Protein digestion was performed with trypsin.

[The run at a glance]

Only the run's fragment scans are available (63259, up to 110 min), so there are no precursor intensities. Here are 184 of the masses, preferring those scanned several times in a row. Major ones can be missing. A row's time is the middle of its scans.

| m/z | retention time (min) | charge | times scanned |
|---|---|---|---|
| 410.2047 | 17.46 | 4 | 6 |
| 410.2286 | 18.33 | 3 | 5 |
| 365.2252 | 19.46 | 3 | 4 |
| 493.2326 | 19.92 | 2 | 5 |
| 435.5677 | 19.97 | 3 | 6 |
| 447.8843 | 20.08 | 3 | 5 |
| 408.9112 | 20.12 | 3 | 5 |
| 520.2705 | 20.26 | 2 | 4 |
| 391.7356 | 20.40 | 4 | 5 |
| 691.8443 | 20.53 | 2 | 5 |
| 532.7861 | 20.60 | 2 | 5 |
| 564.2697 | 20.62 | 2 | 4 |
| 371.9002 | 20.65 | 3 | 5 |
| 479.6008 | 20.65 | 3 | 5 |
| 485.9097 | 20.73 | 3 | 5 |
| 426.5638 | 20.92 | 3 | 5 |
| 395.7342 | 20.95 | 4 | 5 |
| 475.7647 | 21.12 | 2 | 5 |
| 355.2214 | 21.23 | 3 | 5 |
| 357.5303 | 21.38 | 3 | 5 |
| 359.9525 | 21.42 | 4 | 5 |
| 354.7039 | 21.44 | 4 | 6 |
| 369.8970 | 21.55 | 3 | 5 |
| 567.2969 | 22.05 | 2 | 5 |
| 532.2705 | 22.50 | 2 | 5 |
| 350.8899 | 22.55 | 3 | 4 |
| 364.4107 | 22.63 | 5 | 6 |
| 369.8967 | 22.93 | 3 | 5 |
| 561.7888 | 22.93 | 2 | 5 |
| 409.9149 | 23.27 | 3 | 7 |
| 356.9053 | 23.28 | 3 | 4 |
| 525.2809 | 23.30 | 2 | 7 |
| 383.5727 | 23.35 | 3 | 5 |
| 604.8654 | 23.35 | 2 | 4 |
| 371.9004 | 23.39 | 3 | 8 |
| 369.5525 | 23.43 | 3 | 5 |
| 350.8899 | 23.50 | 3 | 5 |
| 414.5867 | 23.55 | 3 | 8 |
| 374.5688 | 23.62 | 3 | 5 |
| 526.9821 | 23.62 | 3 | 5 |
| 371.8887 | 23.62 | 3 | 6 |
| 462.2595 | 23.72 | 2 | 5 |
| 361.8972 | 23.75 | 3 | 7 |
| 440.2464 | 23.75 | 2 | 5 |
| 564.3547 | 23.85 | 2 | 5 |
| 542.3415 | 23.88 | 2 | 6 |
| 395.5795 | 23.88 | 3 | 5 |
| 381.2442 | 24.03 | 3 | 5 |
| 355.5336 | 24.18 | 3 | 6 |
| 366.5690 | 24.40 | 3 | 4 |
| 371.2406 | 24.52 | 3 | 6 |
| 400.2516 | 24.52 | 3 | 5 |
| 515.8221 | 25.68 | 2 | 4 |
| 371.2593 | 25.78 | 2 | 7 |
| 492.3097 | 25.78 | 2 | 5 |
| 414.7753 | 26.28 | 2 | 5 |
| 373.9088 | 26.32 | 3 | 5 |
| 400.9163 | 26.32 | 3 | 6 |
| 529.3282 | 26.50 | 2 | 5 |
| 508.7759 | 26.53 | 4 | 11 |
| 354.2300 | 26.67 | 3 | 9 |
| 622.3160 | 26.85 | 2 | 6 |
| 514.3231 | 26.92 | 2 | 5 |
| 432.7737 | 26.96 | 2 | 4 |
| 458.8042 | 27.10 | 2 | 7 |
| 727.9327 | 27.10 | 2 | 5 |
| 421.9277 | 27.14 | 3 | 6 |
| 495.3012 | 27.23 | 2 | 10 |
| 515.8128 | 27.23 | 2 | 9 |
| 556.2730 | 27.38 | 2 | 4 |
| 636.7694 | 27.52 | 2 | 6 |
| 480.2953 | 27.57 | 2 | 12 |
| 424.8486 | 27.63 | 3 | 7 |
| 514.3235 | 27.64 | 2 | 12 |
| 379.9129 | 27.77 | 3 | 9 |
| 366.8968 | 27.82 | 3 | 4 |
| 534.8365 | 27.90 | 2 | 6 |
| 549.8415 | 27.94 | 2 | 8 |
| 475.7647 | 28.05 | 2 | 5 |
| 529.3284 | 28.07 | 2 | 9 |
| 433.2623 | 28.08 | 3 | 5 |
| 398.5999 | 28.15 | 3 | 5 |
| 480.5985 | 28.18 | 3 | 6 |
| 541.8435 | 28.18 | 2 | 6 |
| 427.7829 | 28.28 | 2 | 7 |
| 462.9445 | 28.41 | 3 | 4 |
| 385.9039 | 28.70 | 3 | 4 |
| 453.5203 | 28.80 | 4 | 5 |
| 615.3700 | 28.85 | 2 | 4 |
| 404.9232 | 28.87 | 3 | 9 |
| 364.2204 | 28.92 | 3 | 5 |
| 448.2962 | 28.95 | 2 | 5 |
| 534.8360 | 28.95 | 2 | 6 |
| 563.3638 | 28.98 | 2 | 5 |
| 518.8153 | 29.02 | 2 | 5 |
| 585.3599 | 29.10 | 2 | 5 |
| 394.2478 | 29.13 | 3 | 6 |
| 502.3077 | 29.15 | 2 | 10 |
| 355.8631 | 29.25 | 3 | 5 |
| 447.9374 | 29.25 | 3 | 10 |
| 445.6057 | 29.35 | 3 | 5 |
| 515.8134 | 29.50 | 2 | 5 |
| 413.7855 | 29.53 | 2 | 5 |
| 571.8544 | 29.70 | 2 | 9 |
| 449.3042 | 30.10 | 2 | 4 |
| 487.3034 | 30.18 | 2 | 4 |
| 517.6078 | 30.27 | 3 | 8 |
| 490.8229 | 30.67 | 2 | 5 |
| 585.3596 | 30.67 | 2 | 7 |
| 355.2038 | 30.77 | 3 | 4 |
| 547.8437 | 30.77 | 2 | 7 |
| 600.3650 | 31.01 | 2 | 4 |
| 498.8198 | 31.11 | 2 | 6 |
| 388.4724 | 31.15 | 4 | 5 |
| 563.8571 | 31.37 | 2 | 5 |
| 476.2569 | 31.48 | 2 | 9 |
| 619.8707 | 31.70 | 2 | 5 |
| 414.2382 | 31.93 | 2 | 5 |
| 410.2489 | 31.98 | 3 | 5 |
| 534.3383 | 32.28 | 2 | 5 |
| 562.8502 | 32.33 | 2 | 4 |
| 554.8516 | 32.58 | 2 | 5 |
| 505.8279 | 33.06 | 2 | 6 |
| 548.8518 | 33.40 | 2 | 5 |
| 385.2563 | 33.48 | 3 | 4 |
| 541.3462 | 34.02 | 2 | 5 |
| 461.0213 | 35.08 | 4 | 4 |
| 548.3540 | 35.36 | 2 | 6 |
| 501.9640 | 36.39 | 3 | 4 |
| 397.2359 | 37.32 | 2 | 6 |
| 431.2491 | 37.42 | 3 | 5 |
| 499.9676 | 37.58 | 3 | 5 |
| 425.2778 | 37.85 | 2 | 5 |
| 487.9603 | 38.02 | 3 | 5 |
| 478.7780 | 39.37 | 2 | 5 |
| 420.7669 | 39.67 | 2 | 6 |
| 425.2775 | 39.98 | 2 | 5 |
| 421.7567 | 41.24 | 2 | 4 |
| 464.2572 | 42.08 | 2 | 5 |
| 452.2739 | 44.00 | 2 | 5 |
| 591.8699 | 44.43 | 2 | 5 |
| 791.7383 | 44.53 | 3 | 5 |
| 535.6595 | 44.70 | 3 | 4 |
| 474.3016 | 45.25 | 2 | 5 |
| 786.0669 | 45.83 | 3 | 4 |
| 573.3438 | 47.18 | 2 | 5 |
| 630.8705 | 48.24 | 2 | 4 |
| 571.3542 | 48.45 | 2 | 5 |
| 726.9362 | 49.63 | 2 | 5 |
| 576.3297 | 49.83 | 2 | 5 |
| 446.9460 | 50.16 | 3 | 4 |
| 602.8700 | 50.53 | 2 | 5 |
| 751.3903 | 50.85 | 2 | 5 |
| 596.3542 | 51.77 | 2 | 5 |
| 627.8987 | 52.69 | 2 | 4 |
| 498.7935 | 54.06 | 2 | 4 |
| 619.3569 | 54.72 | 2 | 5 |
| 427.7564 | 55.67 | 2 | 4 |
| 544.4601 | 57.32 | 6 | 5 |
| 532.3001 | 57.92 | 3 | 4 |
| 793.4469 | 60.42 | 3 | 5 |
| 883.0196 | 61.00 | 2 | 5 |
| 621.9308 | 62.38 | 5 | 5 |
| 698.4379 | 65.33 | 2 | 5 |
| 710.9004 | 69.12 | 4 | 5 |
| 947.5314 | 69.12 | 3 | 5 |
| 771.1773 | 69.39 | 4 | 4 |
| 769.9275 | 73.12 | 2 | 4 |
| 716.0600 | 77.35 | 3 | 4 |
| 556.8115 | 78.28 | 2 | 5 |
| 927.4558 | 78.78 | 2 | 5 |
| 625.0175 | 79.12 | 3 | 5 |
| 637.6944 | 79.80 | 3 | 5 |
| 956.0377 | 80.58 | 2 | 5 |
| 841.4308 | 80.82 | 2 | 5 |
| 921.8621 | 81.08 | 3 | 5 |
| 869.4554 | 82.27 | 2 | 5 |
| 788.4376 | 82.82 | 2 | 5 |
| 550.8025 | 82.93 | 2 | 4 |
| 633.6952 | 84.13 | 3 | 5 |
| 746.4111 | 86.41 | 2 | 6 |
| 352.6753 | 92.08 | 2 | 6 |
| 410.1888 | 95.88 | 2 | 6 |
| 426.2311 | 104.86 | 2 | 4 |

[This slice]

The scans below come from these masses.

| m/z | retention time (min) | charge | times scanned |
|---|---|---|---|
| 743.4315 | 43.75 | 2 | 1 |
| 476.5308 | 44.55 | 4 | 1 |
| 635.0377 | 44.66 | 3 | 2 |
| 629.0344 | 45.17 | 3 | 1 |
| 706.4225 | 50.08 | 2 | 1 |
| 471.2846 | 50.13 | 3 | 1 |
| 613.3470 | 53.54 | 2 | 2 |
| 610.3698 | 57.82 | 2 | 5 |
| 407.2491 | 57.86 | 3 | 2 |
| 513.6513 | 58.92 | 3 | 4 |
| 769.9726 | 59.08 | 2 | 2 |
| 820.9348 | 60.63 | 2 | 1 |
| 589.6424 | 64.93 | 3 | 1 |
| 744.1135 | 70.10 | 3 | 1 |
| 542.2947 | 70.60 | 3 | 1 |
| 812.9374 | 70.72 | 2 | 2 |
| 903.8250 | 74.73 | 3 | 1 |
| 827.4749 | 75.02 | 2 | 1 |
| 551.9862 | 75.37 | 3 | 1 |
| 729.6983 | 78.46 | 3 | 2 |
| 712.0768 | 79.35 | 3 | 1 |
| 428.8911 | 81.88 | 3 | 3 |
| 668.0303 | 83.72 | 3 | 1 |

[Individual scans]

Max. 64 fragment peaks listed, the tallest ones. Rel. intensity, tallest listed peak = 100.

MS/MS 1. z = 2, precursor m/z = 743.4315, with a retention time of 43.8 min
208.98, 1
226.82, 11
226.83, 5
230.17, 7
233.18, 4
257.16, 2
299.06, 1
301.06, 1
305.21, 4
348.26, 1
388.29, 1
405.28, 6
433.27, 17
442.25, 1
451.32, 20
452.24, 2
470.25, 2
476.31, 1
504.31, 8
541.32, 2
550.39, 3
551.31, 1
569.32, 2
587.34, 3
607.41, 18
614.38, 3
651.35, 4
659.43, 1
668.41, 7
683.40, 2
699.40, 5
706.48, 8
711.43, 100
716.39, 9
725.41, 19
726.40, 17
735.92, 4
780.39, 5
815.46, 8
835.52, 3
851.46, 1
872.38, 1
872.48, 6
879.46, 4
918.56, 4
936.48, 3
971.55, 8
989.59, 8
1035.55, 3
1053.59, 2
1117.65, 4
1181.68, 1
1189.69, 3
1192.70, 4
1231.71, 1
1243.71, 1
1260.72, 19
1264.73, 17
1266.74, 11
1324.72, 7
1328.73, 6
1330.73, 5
Leading candidate: (+304.21)-QAM(+15.99)EVGVK(+304.21), probability 99%
Peak assignments:
* 711.43 = parent-CH4SO^2
* 451.32 = y1
* 607.41 = y3
* 433.27 = b1
* 716.39 = b4-CH4SO
* 706.48 = y4
* 989.59 = y7-CH4SO
* 815.46 = b5-CH4SO
* 504.31 = b2
* 971.55 = b7-CH4SO
* 872.48 = b6-CH4SO
* 405.28 = a1
* 780.39 = b4
* 305.21 = whole tag
* 879.46 = b5
* 918.56 = y6-CH4SO
* 651.35 = b3
* 1035.55 = b7
* 550.39 = y2
* 835.52 = y5
* 936.48 = b6
* 587.34 = b3-CH4SO
* 1053.59 = y7
* 476.31 = a2
* 851.46 = a5

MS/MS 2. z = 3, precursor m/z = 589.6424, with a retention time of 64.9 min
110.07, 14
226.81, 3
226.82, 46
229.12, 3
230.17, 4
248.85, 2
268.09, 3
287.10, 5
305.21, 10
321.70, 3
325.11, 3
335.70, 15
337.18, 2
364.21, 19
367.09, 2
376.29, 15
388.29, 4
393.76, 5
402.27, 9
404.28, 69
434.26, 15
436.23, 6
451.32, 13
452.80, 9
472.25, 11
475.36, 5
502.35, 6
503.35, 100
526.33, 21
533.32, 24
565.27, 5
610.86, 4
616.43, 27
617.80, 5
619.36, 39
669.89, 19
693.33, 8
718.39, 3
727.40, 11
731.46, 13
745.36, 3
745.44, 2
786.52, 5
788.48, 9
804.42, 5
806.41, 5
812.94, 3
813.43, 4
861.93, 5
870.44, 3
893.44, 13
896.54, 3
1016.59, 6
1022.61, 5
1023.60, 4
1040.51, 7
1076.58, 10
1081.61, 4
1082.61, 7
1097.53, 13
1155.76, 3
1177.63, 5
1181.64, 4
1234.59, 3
Leading candidate: (+304.21)-EVHGFSIQEW(+3.99)AR, probability 85%; else another sequence or form, probability 15%
Peak assignments:
* 533.32 = b2
* 364.21 = b4^2
* 434.26 = b1
* 335.70 = b3^2
* 110.07 = imm. H
* 893.44 = y7
* 1097.53 = y9
* 727.40 = b4
* 472.25 = b6-H2O^2
* 305.21 = whole tag
* 693.33 = y5
* 1040.51 = y8
* 436.23 = y3
* 565.27 = y4
* 806.41 = y6
* 617.80 = y10^2
* 1234.59 = y10

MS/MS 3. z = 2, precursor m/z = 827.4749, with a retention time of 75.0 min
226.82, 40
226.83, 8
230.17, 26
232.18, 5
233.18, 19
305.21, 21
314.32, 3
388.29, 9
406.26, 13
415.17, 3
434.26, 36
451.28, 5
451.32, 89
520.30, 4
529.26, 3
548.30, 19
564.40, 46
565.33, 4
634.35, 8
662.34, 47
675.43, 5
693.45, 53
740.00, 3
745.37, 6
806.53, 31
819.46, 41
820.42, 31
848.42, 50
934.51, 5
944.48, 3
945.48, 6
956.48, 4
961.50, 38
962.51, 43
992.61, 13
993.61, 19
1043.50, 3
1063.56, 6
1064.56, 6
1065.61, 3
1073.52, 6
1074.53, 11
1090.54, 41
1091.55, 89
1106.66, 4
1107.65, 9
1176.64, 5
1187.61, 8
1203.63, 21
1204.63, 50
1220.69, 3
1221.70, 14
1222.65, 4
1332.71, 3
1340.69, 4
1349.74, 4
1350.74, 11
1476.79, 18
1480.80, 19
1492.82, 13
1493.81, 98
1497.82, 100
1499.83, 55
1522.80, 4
Leading candidate: (+304.21)-ENNWLEIK(+304.21), probability 99%
Peak assignments:
* 451.32 = y1
* 693.45 = y3
* 848.42 = b4
* 662.34 = b3
* 564.40 = y2
* 962.51 = b5 M+1
* 1090.54 = b6
* 961.50 = b5
* 434.26 = b1
* 806.53 = y4
* 820.42 = a4
* 305.21 = whole tag
* 1203.63 = b7
* 548.30 = b2
* 992.61 = y5
* 406.26 = a1
* 634.35 = a3
* 1073.52 = b6-NH3
* 675.43 = y3-H2O
* 1106.66 = y6
* 520.30 = a2
* 944.48 = b5-NH3
* 1220.69 = y7
* 415.17 = int NNW

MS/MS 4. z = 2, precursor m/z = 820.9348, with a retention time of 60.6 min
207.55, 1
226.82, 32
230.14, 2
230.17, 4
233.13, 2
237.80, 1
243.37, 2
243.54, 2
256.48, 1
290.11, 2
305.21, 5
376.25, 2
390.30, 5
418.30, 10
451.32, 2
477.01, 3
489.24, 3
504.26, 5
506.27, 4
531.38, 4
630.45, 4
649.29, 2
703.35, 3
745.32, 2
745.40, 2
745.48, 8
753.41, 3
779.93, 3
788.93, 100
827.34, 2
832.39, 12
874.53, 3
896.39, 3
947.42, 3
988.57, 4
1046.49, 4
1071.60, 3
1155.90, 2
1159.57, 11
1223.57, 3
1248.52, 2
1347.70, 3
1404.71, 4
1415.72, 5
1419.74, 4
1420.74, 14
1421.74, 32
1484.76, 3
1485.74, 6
Leading candidate: (+304.21)-ILVDENM(+15.99)PYAR, probability 99%
Peak assignments:
* 788.93 = parent-CH4SO^2
* 832.39 = y7-CH4SO
* 1159.57 = y10-CH4SO
* 418.30 = b1
* 745.48 = b4
* 390.30 = a1
* 305.21 = whole tag
* 630.45 = b3
* 531.38 = b2
* 988.57 = b6
* 1046.49 = y9-CH4SO
* 506.27 = y4
* 947.42 = y8-CH4SO
* 874.53 = b5
* 896.39 = y7
* 1071.60 = b7-CH4SO
* 489.24 = y4-NH3
* 1223.57 = y10
* 703.35 = y6-CH4SO

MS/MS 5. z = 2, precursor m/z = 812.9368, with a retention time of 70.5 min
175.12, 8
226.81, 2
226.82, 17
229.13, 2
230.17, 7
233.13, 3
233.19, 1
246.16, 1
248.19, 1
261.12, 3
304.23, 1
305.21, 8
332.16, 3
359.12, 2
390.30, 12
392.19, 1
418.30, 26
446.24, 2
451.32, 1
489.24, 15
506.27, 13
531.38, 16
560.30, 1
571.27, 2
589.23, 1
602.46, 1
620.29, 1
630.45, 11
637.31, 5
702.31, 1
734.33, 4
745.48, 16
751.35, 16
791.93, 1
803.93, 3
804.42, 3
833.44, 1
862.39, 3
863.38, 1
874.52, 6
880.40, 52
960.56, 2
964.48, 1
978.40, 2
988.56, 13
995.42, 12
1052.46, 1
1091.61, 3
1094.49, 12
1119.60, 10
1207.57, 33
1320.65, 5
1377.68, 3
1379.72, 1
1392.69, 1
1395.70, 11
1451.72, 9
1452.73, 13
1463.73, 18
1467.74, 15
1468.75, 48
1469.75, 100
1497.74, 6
Against scan 4, this peptide measures about 16.00 Da lighter. Recurring here: scan 4's b1, b2, b3, b4, b5, b6 and y4. Shifted by that mass: scan 4's y7 to 880.40, y10 to 1207.57.
Leading candidate: (+304.21)-ILVDENMPYAR, probability 99%
Peak assignments:
* 880.40 = y7
* 1207.57 = y10
* 418.30 = b1
* 745.48 = b4
* 531.38 = b2
* 751.35 = y6
* 489.24 = y4-NH3
* 988.56 = b6
* 506.27 = y4
* 390.30 = a1
* 995.42 = y8
* 1094.49 = y9
* 630.45 = b3
* 1119.60 = b7
* 175.12 = y1
* 305.21 = whole tag
* 874.52 = b5
* 637.31 = y5
* 734.33 = y6-NH3
* 261.12 = int PY
* 332.16 = int PYA
* 862.39 = y7-H2O
* 1091.61 = a7
* 233.13 = int PY-CO
* 804.42 = parent-NH3^2
* 803.93 = parent-H2O^2
* 978.40 = y8-NH3
* 960.56 = a6
* 229.13 = y2-NH3
* 359.12 = int DEN
* 863.38 = y7-NH3
* 1379.72 = b9
* 602.46 = a3
* 246.16 = y2
* 392.19 = y3-NH3
* 620.29 = y5-NH3

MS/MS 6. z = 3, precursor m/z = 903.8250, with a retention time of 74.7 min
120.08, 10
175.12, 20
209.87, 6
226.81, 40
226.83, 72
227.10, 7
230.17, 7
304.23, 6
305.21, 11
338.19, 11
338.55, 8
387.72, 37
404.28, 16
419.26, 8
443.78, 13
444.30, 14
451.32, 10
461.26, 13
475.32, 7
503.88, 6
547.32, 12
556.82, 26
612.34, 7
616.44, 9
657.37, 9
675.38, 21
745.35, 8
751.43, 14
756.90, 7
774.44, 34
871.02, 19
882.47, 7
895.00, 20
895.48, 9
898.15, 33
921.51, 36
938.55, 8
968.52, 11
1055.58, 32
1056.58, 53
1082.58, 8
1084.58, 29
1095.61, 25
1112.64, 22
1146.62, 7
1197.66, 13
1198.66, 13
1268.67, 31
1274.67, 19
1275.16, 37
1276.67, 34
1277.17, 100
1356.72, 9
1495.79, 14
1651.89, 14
Leading candidate: (+304.21)-NQQVFYIGTNQPEVLTEIRR, probability 99%
Peak assignments:
* 1056.58 = a6
* 921.51 = b5
* 774.44 = b4
* 898.15 = parent-NH3^3
* 1084.58 = b6
* 556.82 = y9^2
* 1095.61 = y9-NH3
* 1112.64 = y9
* 675.38 = b3
* 175.12 = y1
* 444.30 = y3
* 1495.79 = y13-NH3
* 443.78 = y7^2
* 1198.66 = b7 M+1
* 1197.66 = b7
* 547.32 = b2
* 305.21 = whole tag
* 968.52 = y16^2
* 120.08 = imm. F
* 657.37 = b3-H2O
* 419.26 = b1
* 756.90 = y13^2
* 612.34 = y10-NH3^2

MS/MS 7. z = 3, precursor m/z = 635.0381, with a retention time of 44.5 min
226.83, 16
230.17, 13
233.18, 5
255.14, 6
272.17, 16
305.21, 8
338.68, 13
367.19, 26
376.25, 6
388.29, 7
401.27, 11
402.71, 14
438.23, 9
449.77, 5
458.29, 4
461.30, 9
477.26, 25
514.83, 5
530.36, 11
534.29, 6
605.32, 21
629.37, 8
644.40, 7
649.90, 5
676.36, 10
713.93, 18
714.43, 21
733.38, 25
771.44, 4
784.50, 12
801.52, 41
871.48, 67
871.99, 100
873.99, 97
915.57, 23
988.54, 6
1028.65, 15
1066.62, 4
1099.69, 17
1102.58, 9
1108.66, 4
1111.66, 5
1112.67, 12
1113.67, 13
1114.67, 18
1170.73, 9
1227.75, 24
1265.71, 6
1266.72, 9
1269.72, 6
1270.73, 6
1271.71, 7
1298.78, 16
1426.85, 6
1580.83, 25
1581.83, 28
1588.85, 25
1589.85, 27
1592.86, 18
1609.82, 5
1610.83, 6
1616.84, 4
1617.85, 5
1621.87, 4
Leading candidate: (+304.21)-GDGAAGAALNPK(+304.21)PR, probability 99%
Peak assignments:
* 801.52 = y4
* 477.26 = b2
* 733.38 = b6
* 1227.75 = y9
* 915.57 = y5
* 714.43 = y12^2 M+1
* 605.32 = b4
* 713.93 = y12^2
* 1099.69 = y7
* 272.17 = y2
* 1298.78 = y10
* 1028.65 = y6
* 784.50 = y4-NH3
* 401.27 = y4^2
* 676.36 = b5
* 1170.73 = y8
* 1102.58 = b10
* 305.21 = whole tag
* 629.37 = parent-NH3^3
* 255.14 = y2-NH3
* 988.54 = b9
* 534.29 = b3
* 1426.85 = y12
* 649.90 = y10^2
* 449.77 = y5-NH3^2
* 514.83 = y6^2
* 771.44 = y13^2
* 458.29 = y5^2

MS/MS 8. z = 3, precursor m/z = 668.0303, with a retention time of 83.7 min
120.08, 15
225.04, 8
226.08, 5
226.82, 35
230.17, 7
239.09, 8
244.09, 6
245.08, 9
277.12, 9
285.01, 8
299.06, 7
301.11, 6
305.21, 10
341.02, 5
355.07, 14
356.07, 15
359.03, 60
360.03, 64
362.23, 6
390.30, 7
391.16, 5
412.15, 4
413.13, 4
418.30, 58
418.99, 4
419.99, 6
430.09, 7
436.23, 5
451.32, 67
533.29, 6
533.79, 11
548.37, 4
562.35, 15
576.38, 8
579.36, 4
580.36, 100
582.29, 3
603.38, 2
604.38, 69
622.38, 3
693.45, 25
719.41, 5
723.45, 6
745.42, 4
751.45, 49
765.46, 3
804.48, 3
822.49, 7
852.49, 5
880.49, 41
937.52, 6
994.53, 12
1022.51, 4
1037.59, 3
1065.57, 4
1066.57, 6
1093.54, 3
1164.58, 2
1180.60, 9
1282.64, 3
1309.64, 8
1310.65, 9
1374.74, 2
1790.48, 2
Leading candidate: (+304.21)-LWFENADEIEK(+304.21), probability 99%
Peak assignments:
* 580.36 = y2
* 604.38 = b2
* 451.32 = y1
* 418.30 = b1
* 751.45 = b3
* 880.49 = b4
* 693.45 = y3
* 562.35 = y2-H2O
* 120.08 = imm. F
* 994.53 = b5
* 305.21 = whole tag
* 245.08 = int DE
* 1310.65 = b8 M+1
* 1180.60 = b7
* 277.12 = int FE
* 576.38 = a2
* 1309.64 = b8
* 822.49 = y4
* 390.30 = a1
* 723.45 = a3
* 937.52 = y5
* 301.11 = int NAD
* 244.09 = int EN
* 1066.57 = b6 M+1
* 226.08 = int EN-H2O
* 391.16 = int FEN
* 852.49 = a4
* 1065.57 = b6
* 804.48 = y4-H2O

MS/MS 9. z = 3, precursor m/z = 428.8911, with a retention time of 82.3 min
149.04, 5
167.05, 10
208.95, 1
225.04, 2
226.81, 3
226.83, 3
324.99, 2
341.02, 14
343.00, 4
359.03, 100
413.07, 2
Leading candidate: none found

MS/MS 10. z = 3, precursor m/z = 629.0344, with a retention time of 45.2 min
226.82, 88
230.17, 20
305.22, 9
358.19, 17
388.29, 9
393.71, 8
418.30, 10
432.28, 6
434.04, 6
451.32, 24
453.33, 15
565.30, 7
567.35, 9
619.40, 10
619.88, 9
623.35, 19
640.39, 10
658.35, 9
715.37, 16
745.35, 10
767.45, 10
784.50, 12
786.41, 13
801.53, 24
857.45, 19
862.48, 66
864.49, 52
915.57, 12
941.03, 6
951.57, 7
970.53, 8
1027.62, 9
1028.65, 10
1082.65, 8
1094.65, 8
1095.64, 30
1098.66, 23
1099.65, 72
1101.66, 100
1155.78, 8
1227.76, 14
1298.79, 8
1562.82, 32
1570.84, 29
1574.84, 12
Compared with scan 7, the neutral mass is about 18.01 Da lighter. The peaks in common include scan 7's y4, y5, y6, y9 and y10. Moved by the same mass: scan 7's b5 to 658.35, b6 to 715.37, b9 to 970.53.
Leading candidate: (+304.21)-GD(-18.01)GAAGAALNPK(+304.21)PR, probability 85%; else another sequence or form, probability 15%
Peak assignments:
* 801.53 = y4
* 857.45 = b8
* 623.35 = parent-NH3^3
* 715.37 = b6
* 1227.76 = y9
* 786.41 = b7
* 915.57 = y5
* 784.50 = y4-NH3
* 1028.65 = y6
* 658.35 = b5
* 305.22 = whole tag
* 1082.65 = y7-NH3
* 970.53 = b9
* 1298.79 = y10

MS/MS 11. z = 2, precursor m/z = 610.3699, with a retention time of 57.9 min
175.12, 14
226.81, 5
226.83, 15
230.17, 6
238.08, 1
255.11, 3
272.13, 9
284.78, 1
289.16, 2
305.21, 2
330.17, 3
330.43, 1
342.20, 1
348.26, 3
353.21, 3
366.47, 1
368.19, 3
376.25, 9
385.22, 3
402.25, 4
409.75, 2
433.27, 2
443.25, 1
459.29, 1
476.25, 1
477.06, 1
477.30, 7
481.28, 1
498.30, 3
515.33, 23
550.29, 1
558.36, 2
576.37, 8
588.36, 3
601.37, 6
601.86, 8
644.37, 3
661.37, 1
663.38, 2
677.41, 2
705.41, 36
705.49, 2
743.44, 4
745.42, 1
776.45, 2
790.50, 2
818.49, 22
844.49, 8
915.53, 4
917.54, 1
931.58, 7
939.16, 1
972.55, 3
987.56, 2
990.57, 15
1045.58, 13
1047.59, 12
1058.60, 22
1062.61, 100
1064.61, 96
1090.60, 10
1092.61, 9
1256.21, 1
Leading candidate: (+304.21)-ATVELLNR, probability 99%
Peak assignments:
* 705.41 = b4
* 515.33 = y4
* 818.49 = b5
* 175.12 = y1
* 376.25 = b1
* 272.13 = y2-NH3
* 576.37 = b3
* 844.49 = y7
* 601.86 = parent-NH3^2
* 477.30 = b2
* 931.58 = b6
* 601.37 = parent-H2O^2
* 743.44 = y6
* 402.25 = y3
* 348.26 = a1
* 498.30 = y4-NH3
* 644.37 = y5
* 385.22 = y3-NH3
* 330.17 = int TVE
* 790.50 = a5
* 305.21 = whole tag
* 677.41 = a4
* 558.36 = b3-H2O
* 289.16 = y2
* 342.20 = int VEL
* 459.29 = b2-H2O
* 443.25 = int TVEL

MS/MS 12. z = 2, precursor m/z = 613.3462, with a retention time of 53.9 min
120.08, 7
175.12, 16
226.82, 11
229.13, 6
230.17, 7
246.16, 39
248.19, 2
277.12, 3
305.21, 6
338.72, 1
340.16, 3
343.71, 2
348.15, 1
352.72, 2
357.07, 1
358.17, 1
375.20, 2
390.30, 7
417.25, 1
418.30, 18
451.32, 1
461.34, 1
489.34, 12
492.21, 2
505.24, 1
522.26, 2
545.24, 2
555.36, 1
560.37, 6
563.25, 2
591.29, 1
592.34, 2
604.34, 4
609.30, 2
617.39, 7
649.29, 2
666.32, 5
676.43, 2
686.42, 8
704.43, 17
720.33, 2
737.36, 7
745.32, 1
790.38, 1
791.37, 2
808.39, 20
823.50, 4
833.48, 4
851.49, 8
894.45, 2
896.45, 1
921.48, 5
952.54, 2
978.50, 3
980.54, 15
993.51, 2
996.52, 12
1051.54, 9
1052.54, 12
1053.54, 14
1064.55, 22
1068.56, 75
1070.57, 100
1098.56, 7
Leading candidate: (+304.21)-LAAGSFEAR, probability 99%
Peak assignments:
* 246.16 = y2
* 808.39 = y8
* 418.30 = b1
* 704.43 = b5
* 175.12 = y1
* 980.54 = b7
* 489.34 = b2
* 686.42 = b5-H2O
* 851.49 = b6
* 617.39 = b4
* 390.30 = a1
* 120.08 = imm. F
* 737.36 = y7
* 560.37 = b3
* 305.21 = whole tag
* 229.13 = y2-NH3
* 666.32 = y6
* 604.34 = parent-H2O^2
* 833.48 = b6-H2O
* 823.50 = a6
* 277.12 = int FE
* 720.33 = y7-NH3
* 609.30 = y5
* 676.43 = a5
* 952.54 = a7
* 649.29 = y6-NH3
* 522.26 = y4
* 791.37 = y8-NH3
* 375.20 = y3
* 505.24 = y4-NH3
* 348.15 = int FEA
* 358.17 = y3-NH3
* 461.34 = a2
* 790.38 = y8-H2O
* 591.29 = y5-H2O

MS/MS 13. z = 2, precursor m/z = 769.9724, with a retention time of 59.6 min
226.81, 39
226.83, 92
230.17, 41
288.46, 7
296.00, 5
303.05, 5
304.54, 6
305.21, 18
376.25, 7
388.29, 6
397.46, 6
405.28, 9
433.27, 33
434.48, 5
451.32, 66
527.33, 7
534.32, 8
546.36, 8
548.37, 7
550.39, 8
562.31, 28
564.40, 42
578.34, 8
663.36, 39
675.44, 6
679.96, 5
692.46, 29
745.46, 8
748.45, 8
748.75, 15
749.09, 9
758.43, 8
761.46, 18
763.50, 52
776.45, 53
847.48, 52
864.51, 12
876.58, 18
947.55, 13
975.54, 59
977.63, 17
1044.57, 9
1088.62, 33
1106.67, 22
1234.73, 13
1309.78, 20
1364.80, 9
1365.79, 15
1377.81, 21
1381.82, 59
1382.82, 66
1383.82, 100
Leading candidate: (+304.21)-QETIAQLK(+304.21), probability 99%
Peak assignments:
* 451.32 = y1
* 975.54 = b6
* 776.45 = b4
* 763.50 = y4
* 847.48 = b5
* 564.40 = y2
* 663.36 = b3
* 433.27 = b1
* 1088.62 = b7
* 692.46 = y3
* 562.31 = b2
* 1106.67 = y7
* 305.21 = whole tag
* 876.58 = y5
* 761.46 = parent-NH3^2
* 977.63 = y6
* 947.55 = a6
* 405.28 = a1
* 758.43 = b4-H2O
* 748.45 = a4
* 534.32 = a2

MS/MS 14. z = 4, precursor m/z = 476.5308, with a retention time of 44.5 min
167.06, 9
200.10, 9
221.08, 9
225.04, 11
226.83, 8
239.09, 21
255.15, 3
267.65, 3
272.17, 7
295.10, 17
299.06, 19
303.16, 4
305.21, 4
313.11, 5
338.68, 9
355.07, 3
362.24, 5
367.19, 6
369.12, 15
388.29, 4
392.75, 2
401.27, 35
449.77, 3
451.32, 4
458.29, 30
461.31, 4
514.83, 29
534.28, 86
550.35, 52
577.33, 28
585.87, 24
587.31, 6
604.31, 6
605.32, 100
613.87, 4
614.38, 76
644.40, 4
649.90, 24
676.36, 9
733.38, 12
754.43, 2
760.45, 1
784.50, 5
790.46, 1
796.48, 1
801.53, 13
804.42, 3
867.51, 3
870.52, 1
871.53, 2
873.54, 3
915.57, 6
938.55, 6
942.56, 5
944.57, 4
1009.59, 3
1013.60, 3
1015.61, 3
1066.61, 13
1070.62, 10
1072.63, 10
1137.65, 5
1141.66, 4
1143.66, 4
The same neutral mass as scan 7, at another charge and at about the same time. Shared peaks include scan 7's b6, y2, y4, y4^2, y5, y5^2, y6^2 and y10^2.
Leading candidate: (+304.21)-GDGAAGAALNPK(+304.21)PR, probability 99%
Peak assignments:
* 605.32 = b4
* 534.28 = b3
* 614.38 = y9^2
* 550.35 = y7^2
* 401.27 = y4^2
* 458.29 = y5^2
* 514.83 = y6^2
* 577.33 = a4
* 649.90 = y10^2
* 585.87 = y8^2
* 801.53 = y4
* 733.38 = b6
* 200.10 = int GAA
* 676.36 = b5
* 272.17 = y2
* 915.57 = y5
* 587.31 = b4-H2O
* 362.24 = b1
* 784.50 = y4-NH3
* 305.21 = whole tag
* 255.15 = y2-NH3
* 449.77 = y5-NH3^2
* 804.42 = b7
* 392.75 = y4-NH3^2

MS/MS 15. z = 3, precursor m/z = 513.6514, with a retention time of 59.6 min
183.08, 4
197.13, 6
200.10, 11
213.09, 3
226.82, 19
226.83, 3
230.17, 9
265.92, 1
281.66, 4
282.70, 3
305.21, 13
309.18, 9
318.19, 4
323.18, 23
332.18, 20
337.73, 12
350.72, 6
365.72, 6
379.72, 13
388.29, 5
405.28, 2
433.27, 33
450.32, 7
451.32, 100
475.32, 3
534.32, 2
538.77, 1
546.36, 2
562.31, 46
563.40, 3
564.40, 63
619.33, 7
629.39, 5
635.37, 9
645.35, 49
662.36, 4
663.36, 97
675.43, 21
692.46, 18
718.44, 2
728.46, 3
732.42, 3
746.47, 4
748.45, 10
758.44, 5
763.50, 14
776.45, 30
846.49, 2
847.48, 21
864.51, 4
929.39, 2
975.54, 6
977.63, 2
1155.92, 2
Same neutral mass as scan 13, in a different charge state and at about the same time. Recurring here: scan 13's b4, b5, b6, y1, y2, y3, y4 and y6.
Leading candidate: (+304.21)-QETIAQLK(+304.21), probability 99%
Peak assignments:
* 451.32 = y1
* 663.36 = b3
* 564.40 = y2
* 645.35 = b3-H2O
* 562.31 = b2
* 433.27 = b1
* 776.45 = b4
* 675.43 = y3-NH3
* 847.48 = b5
* 692.46 = y3
* 763.50 = y4
* 305.21 = whole tag
* 200.10 = int AQ
* 748.45 = a4
* 635.37 = a3
* 975.54 = b6
* 758.44 = b4-H2O
* 746.47 = y4-NH3
* 282.70 = y2^2
* 534.32 = a2
* 405.28 = a1
* 977.63 = y6

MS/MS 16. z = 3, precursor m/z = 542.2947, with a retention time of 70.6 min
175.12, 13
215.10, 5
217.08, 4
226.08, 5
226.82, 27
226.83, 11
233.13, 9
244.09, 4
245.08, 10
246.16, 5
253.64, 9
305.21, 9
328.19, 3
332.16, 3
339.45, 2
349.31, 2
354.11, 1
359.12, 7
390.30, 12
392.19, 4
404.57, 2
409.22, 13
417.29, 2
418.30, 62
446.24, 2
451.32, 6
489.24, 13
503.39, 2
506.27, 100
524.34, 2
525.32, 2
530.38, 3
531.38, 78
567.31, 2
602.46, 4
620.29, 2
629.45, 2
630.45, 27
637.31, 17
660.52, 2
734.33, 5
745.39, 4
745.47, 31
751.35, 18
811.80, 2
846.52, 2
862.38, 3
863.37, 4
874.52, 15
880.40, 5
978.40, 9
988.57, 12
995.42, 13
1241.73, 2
Same neutral mass as scan 5, at another charge and at about the same time. Recurring here: scan 5's b6, y1, y2, y4, y5, y6, y7 and y8.
Leading candidate: (+304.21)-ILVDENMPYAR, probability 99%
Peak assignments:
* 506.27 = y4
* 531.38 = b2
* 418.30 = b1
* 745.47 = b4
* 630.45 = b3
* 751.35 = y6
* 637.31 = y5
* 874.52 = b5
* 409.22 = y3
* 995.42 = y8
* 489.24 = y4-NH3
* 175.12 = y1
* 988.57 = b6
* 390.30 = a1
* 245.08 = int DE
* 305.21 = whole tag
* 253.64 = y4^2
* 978.40 = y8-NH3
* 359.12 = int DEN
* 880.40 = y7
* 246.16 = y2
* 734.33 = y6-NH3
* 215.10 = int VD
* 226.08 = int EN-H2O
* 217.08 = int DE-CO
* 863.37 = y7-NH3
* 244.09 = int EN
* 392.19 = y3-NH3
* 602.46 = a3
* 332.16 = int PYA
* 328.19 = int LVD
* 862.38 = y7-H2O
* 503.39 = a2
* 846.52 = a5
* 620.29 = y5-NH3

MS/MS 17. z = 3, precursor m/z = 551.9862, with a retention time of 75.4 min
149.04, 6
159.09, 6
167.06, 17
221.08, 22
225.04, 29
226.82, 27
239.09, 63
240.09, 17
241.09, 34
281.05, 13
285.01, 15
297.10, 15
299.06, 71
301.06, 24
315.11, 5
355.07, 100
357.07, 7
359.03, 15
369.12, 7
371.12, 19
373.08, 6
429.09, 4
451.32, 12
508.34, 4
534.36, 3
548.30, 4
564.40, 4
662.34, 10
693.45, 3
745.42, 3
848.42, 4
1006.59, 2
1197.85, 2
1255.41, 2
Same neutral mass as scan 3, in a different charge state and at about the same time. The peaks in common include that scan's b2, b3, b4, y1, y2 and y3.
Leading candidate: (+304.21)-ENNWLEIK(+304.21), probability 90%
Peak assignments:
* 451.32 = y1
* 662.34 = b3
* 159.09 = imm. W
* 548.30 = b2
* 848.42 = b4
* 564.40 = y2
* 693.45 = y3

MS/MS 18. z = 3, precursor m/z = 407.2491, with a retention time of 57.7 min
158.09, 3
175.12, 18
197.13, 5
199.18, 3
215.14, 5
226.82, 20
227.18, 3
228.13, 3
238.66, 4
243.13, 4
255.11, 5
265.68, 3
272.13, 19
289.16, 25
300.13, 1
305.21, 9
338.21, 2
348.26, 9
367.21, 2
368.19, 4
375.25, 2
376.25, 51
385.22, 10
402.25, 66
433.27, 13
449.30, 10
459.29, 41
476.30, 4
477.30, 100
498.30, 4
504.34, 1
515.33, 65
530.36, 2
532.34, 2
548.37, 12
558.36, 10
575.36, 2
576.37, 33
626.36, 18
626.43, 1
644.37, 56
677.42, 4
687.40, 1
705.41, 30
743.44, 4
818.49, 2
Same neutral mass as scan 11, at another charge and at about the same time. Recurring here: scan 11's b4, b5, y1, y2, y3, y4, y5 and y6.
Leading candidate: (+304.21)-ATVELLNR, probability 99%
Peak assignments:
* 477.30 = b2
* 402.25 = y3
* 515.33 = y4
* 644.37 = y5
* 376.25 = b1
* 459.29 = b2-H2O
* 576.37 = b3
* 705.41 = b4
* 289.16 = y2
* 272.13 = y2-NH3
* 175.12 = y1
* 626.36 = y5-H2O
* 548.37 = a3
* 558.36 = b3-H2O
* 449.30 = a2
* 385.22 = y3-NH3
* 348.26 = a1
* 305.21 = whole tag
* 215.14 = int EL-CO
* 743.44 = y6
* 677.42 = a4
* 498.30 = y4-NH3
* 243.13 = int EL
* 199.18 = int LL-CO
* 158.09 = y1-NH3
* 227.18 = int LL
* 228.13 = int LN
* 818.49 = b5
* 687.40 = b4-H2O

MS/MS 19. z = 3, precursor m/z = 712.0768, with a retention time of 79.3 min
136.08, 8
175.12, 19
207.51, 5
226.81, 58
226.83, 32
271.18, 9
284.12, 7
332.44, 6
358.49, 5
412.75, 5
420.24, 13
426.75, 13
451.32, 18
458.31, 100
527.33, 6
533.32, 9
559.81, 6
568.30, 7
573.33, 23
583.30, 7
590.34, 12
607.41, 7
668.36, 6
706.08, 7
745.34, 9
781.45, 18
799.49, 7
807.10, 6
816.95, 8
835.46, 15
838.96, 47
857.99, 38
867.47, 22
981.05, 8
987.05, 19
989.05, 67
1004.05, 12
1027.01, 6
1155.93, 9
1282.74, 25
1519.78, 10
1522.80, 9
Leading candidate: (+304.21)-DLYRPGETVILN(+0.98)GLLR, probability 99%
Peak assignments:
* 458.31 = y4
* 838.96 = b12^2
* 857.99 = y15^2
* 1282.74 = y12
* 573.33 = y5
* 867.47 = b13^2
* 175.12 = y1
* 781.45 = b11^2
* 835.46 = b4-NH3
* 420.24 = b1
* 426.75 = b4^2
* 533.32 = b2
* 271.18 = y2-NH3
* 136.08 = imm. Y
* 799.49 = y7
* 706.08 = parent-H2O^3
* 284.12 = int PGE
* 568.30 = b7^2
* 668.36 = b9^2

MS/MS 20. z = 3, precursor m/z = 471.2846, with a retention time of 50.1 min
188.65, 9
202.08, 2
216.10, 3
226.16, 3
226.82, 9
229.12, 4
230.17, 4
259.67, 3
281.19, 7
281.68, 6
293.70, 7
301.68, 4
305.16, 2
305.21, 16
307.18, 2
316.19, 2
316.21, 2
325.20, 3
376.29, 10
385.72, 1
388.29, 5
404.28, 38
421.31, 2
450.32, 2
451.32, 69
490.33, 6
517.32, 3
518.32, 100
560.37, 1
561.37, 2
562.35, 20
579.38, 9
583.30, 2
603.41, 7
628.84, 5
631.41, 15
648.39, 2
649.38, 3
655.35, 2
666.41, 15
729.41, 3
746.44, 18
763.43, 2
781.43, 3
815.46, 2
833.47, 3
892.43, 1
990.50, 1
Leading candidate: (+304.21)-VNLDSQK(+304.21), probability 99%
Peak assignments:
* 518.32 = b2
* 451.32 = y1
* 404.28 = b1
* 562.35 = y2-NH3
* 746.44 = b4
* 305.21 = whole tag
* 631.41 = b3
* 666.41 = y3
* 376.29 = a1
* 579.38 = y2
* 603.41 = a3
* 490.33 = a2
* 281.68 = y2-NH3^2
* 229.12 = int LD
* 216.10 = int SQ
* 833.47 = b5
* 325.20 = y3-NH3^2
* 649.38 = y3-NH3
* 781.43 = y4
* 729.41 = b4-NH3
* 226.16 = y1^2
* 763.43 = y4-H2O
* 815.46 = b5-H2O
* 648.39 = y3-H2O
* 561.37 = y2-H2O

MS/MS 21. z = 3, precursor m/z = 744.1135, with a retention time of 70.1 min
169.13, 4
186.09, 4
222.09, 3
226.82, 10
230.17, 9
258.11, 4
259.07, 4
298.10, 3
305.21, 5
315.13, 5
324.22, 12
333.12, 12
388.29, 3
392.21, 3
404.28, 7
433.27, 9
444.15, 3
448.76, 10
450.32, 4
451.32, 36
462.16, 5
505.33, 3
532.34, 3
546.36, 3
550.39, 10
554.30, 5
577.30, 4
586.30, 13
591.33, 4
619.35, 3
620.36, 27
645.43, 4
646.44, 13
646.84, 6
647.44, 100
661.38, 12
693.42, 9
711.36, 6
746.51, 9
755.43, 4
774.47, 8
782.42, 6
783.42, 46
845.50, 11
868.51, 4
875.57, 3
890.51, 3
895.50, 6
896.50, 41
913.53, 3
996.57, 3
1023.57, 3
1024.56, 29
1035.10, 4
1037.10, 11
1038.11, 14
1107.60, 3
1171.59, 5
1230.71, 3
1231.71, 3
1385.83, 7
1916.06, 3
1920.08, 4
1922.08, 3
Leading candidate: (+304.21)-QIDLAPEEFK(+304.21)K(+304.21), probability 99%
Peak assignments:
* 451.32 = y1
* 661.38 = b3
* 845.50 = b5
* 433.27 = b1
* 693.42 = y6^2
* 774.47 = b4
* 1385.83 = y6
* 305.21 = whole tag
* 546.36 = b2
* 890.51 = b10^2
Likely interfering peptide: (+304.21)-VTDYLQM(+15.99)GQEVPVK(+304.21) (3+, m/z 744.41): b2 505.33, y2 550.39, b3 620.36, y3 647.44, y4 746.51, b4 783.42, b5 896.50, b6 1024.56, b7 1171.59

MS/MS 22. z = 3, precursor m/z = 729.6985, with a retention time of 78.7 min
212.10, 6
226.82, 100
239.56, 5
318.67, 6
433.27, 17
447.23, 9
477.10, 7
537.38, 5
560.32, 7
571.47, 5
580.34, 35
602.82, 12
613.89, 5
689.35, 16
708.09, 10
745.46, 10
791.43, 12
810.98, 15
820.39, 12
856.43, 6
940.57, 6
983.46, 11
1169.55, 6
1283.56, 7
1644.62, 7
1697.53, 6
Leading candidate: (+304.21)-QFPNIDNAYMELGTNR, probability 99%
Peak assignments:
* 580.34 = b2
* 433.27 = b1
* 689.35 = y6
* 820.39 = y7
* 791.43 = b4
* 983.46 = y8
* 447.23 = y4
* 1283.56 = y11

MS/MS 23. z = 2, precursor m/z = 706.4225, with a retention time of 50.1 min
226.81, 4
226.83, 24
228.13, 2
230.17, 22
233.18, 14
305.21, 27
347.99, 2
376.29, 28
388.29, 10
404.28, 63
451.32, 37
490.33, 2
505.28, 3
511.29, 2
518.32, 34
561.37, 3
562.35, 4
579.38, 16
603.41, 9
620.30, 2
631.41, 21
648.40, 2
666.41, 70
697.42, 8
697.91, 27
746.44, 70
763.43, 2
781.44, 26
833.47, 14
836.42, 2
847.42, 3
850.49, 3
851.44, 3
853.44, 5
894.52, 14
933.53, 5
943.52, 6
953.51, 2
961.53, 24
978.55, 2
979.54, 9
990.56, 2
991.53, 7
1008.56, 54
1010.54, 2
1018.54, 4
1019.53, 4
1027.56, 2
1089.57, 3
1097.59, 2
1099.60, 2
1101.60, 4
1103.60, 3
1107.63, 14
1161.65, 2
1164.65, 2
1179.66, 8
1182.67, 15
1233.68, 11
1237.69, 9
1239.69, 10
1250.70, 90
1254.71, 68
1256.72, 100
The same neutral mass as scan 20, in a different charge state and at about the same time. Shared peaks include scan 20's b2, b3, b4, b5, y1, y2, y3 and y4.
Leading candidate: (+304.21)-VNLDSQK(+304.21), probability 99%
Peak assignments:
* 746.44 = b4
* 666.41 = y3
* 404.28 = b1
* 1008.56 = y6
* 451.32 = y1
* 518.32 = b2
* 376.29 = a1
* 697.91 = parent-NH3^2
* 305.21 = whole tag
* 781.44 = y4
* 961.53 = b6
* 631.41 = b3
* 579.38 = y2
* 894.52 = y5
* 833.47 = b5
* 603.41 = a3
* 697.42 = parent-H2O^2
* 991.53 = y6-NH3
* 943.52 = b6-H2O
* 933.53 = a6
* 562.35 = y2-NH3
* 561.37 = y2-H2O
* 990.56 = y6-H2O
* 490.33 = a2
* 763.43 = y4-H2O
* 228.13 = int NL
* 648.40 = y3-H2O

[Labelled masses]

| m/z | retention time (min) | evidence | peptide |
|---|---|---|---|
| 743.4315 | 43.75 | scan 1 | (+304.21)-QAM(+15.99)EVGVK(+304.21) |
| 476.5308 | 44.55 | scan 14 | (+304.21)-GDGAAGAALNPK(+304.21)PR |
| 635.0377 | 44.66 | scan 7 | (+304.21)-GDGAAGAALNPK(+304.21)PR |
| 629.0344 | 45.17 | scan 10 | (+304.21)-GD(-18.01)GAAGAALNPK(+304.21)PR |
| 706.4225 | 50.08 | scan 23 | (+304.21)-VNLDSQK(+304.21) |
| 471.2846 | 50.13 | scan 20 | (+304.21)-VNLDSQK(+304.21) |
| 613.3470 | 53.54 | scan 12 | (+304.21)-LAAGSFEAR |
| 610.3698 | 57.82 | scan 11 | (+304.21)-ATVELLNR |
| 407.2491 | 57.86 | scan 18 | (+304.21)-ATVELLNR |
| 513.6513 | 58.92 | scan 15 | (+304.21)-QETIAQLK(+304.21) |
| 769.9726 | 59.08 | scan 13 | (+304.21)-QETIAQLK(+304.21) |
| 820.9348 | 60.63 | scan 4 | (+304.21)-ILVDENM(+15.99)PYAR |
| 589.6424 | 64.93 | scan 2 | (+304.21)-EVHGFSIQEW(+3.99)AR |
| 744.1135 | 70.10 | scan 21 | (+304.21)-QIDLAPEEFK(+304.21)K(+304.21) |
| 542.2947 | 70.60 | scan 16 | (+304.21)-ILVDENMPYAR |
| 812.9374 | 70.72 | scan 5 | (+304.21)-ILVDENMPYAR |
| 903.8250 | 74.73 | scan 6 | (+304.21)-NQQVFYIGTNQPEVLTEIRR |
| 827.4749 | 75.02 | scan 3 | (+304.21)-ENNWLEIK(+304.21) |
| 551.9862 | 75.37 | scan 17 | (+304.21)-ENNWLEIK(+304.21) |
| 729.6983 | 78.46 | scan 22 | (+304.21)-QFPNIDNAYMELGTNR |
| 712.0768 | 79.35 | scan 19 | (+304.21)-DLYRPGETVILN(+0.98)GLLR |
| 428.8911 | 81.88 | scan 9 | unknown |
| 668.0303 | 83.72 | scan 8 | (+304.21)-LWFENADEIEK(+304.21) |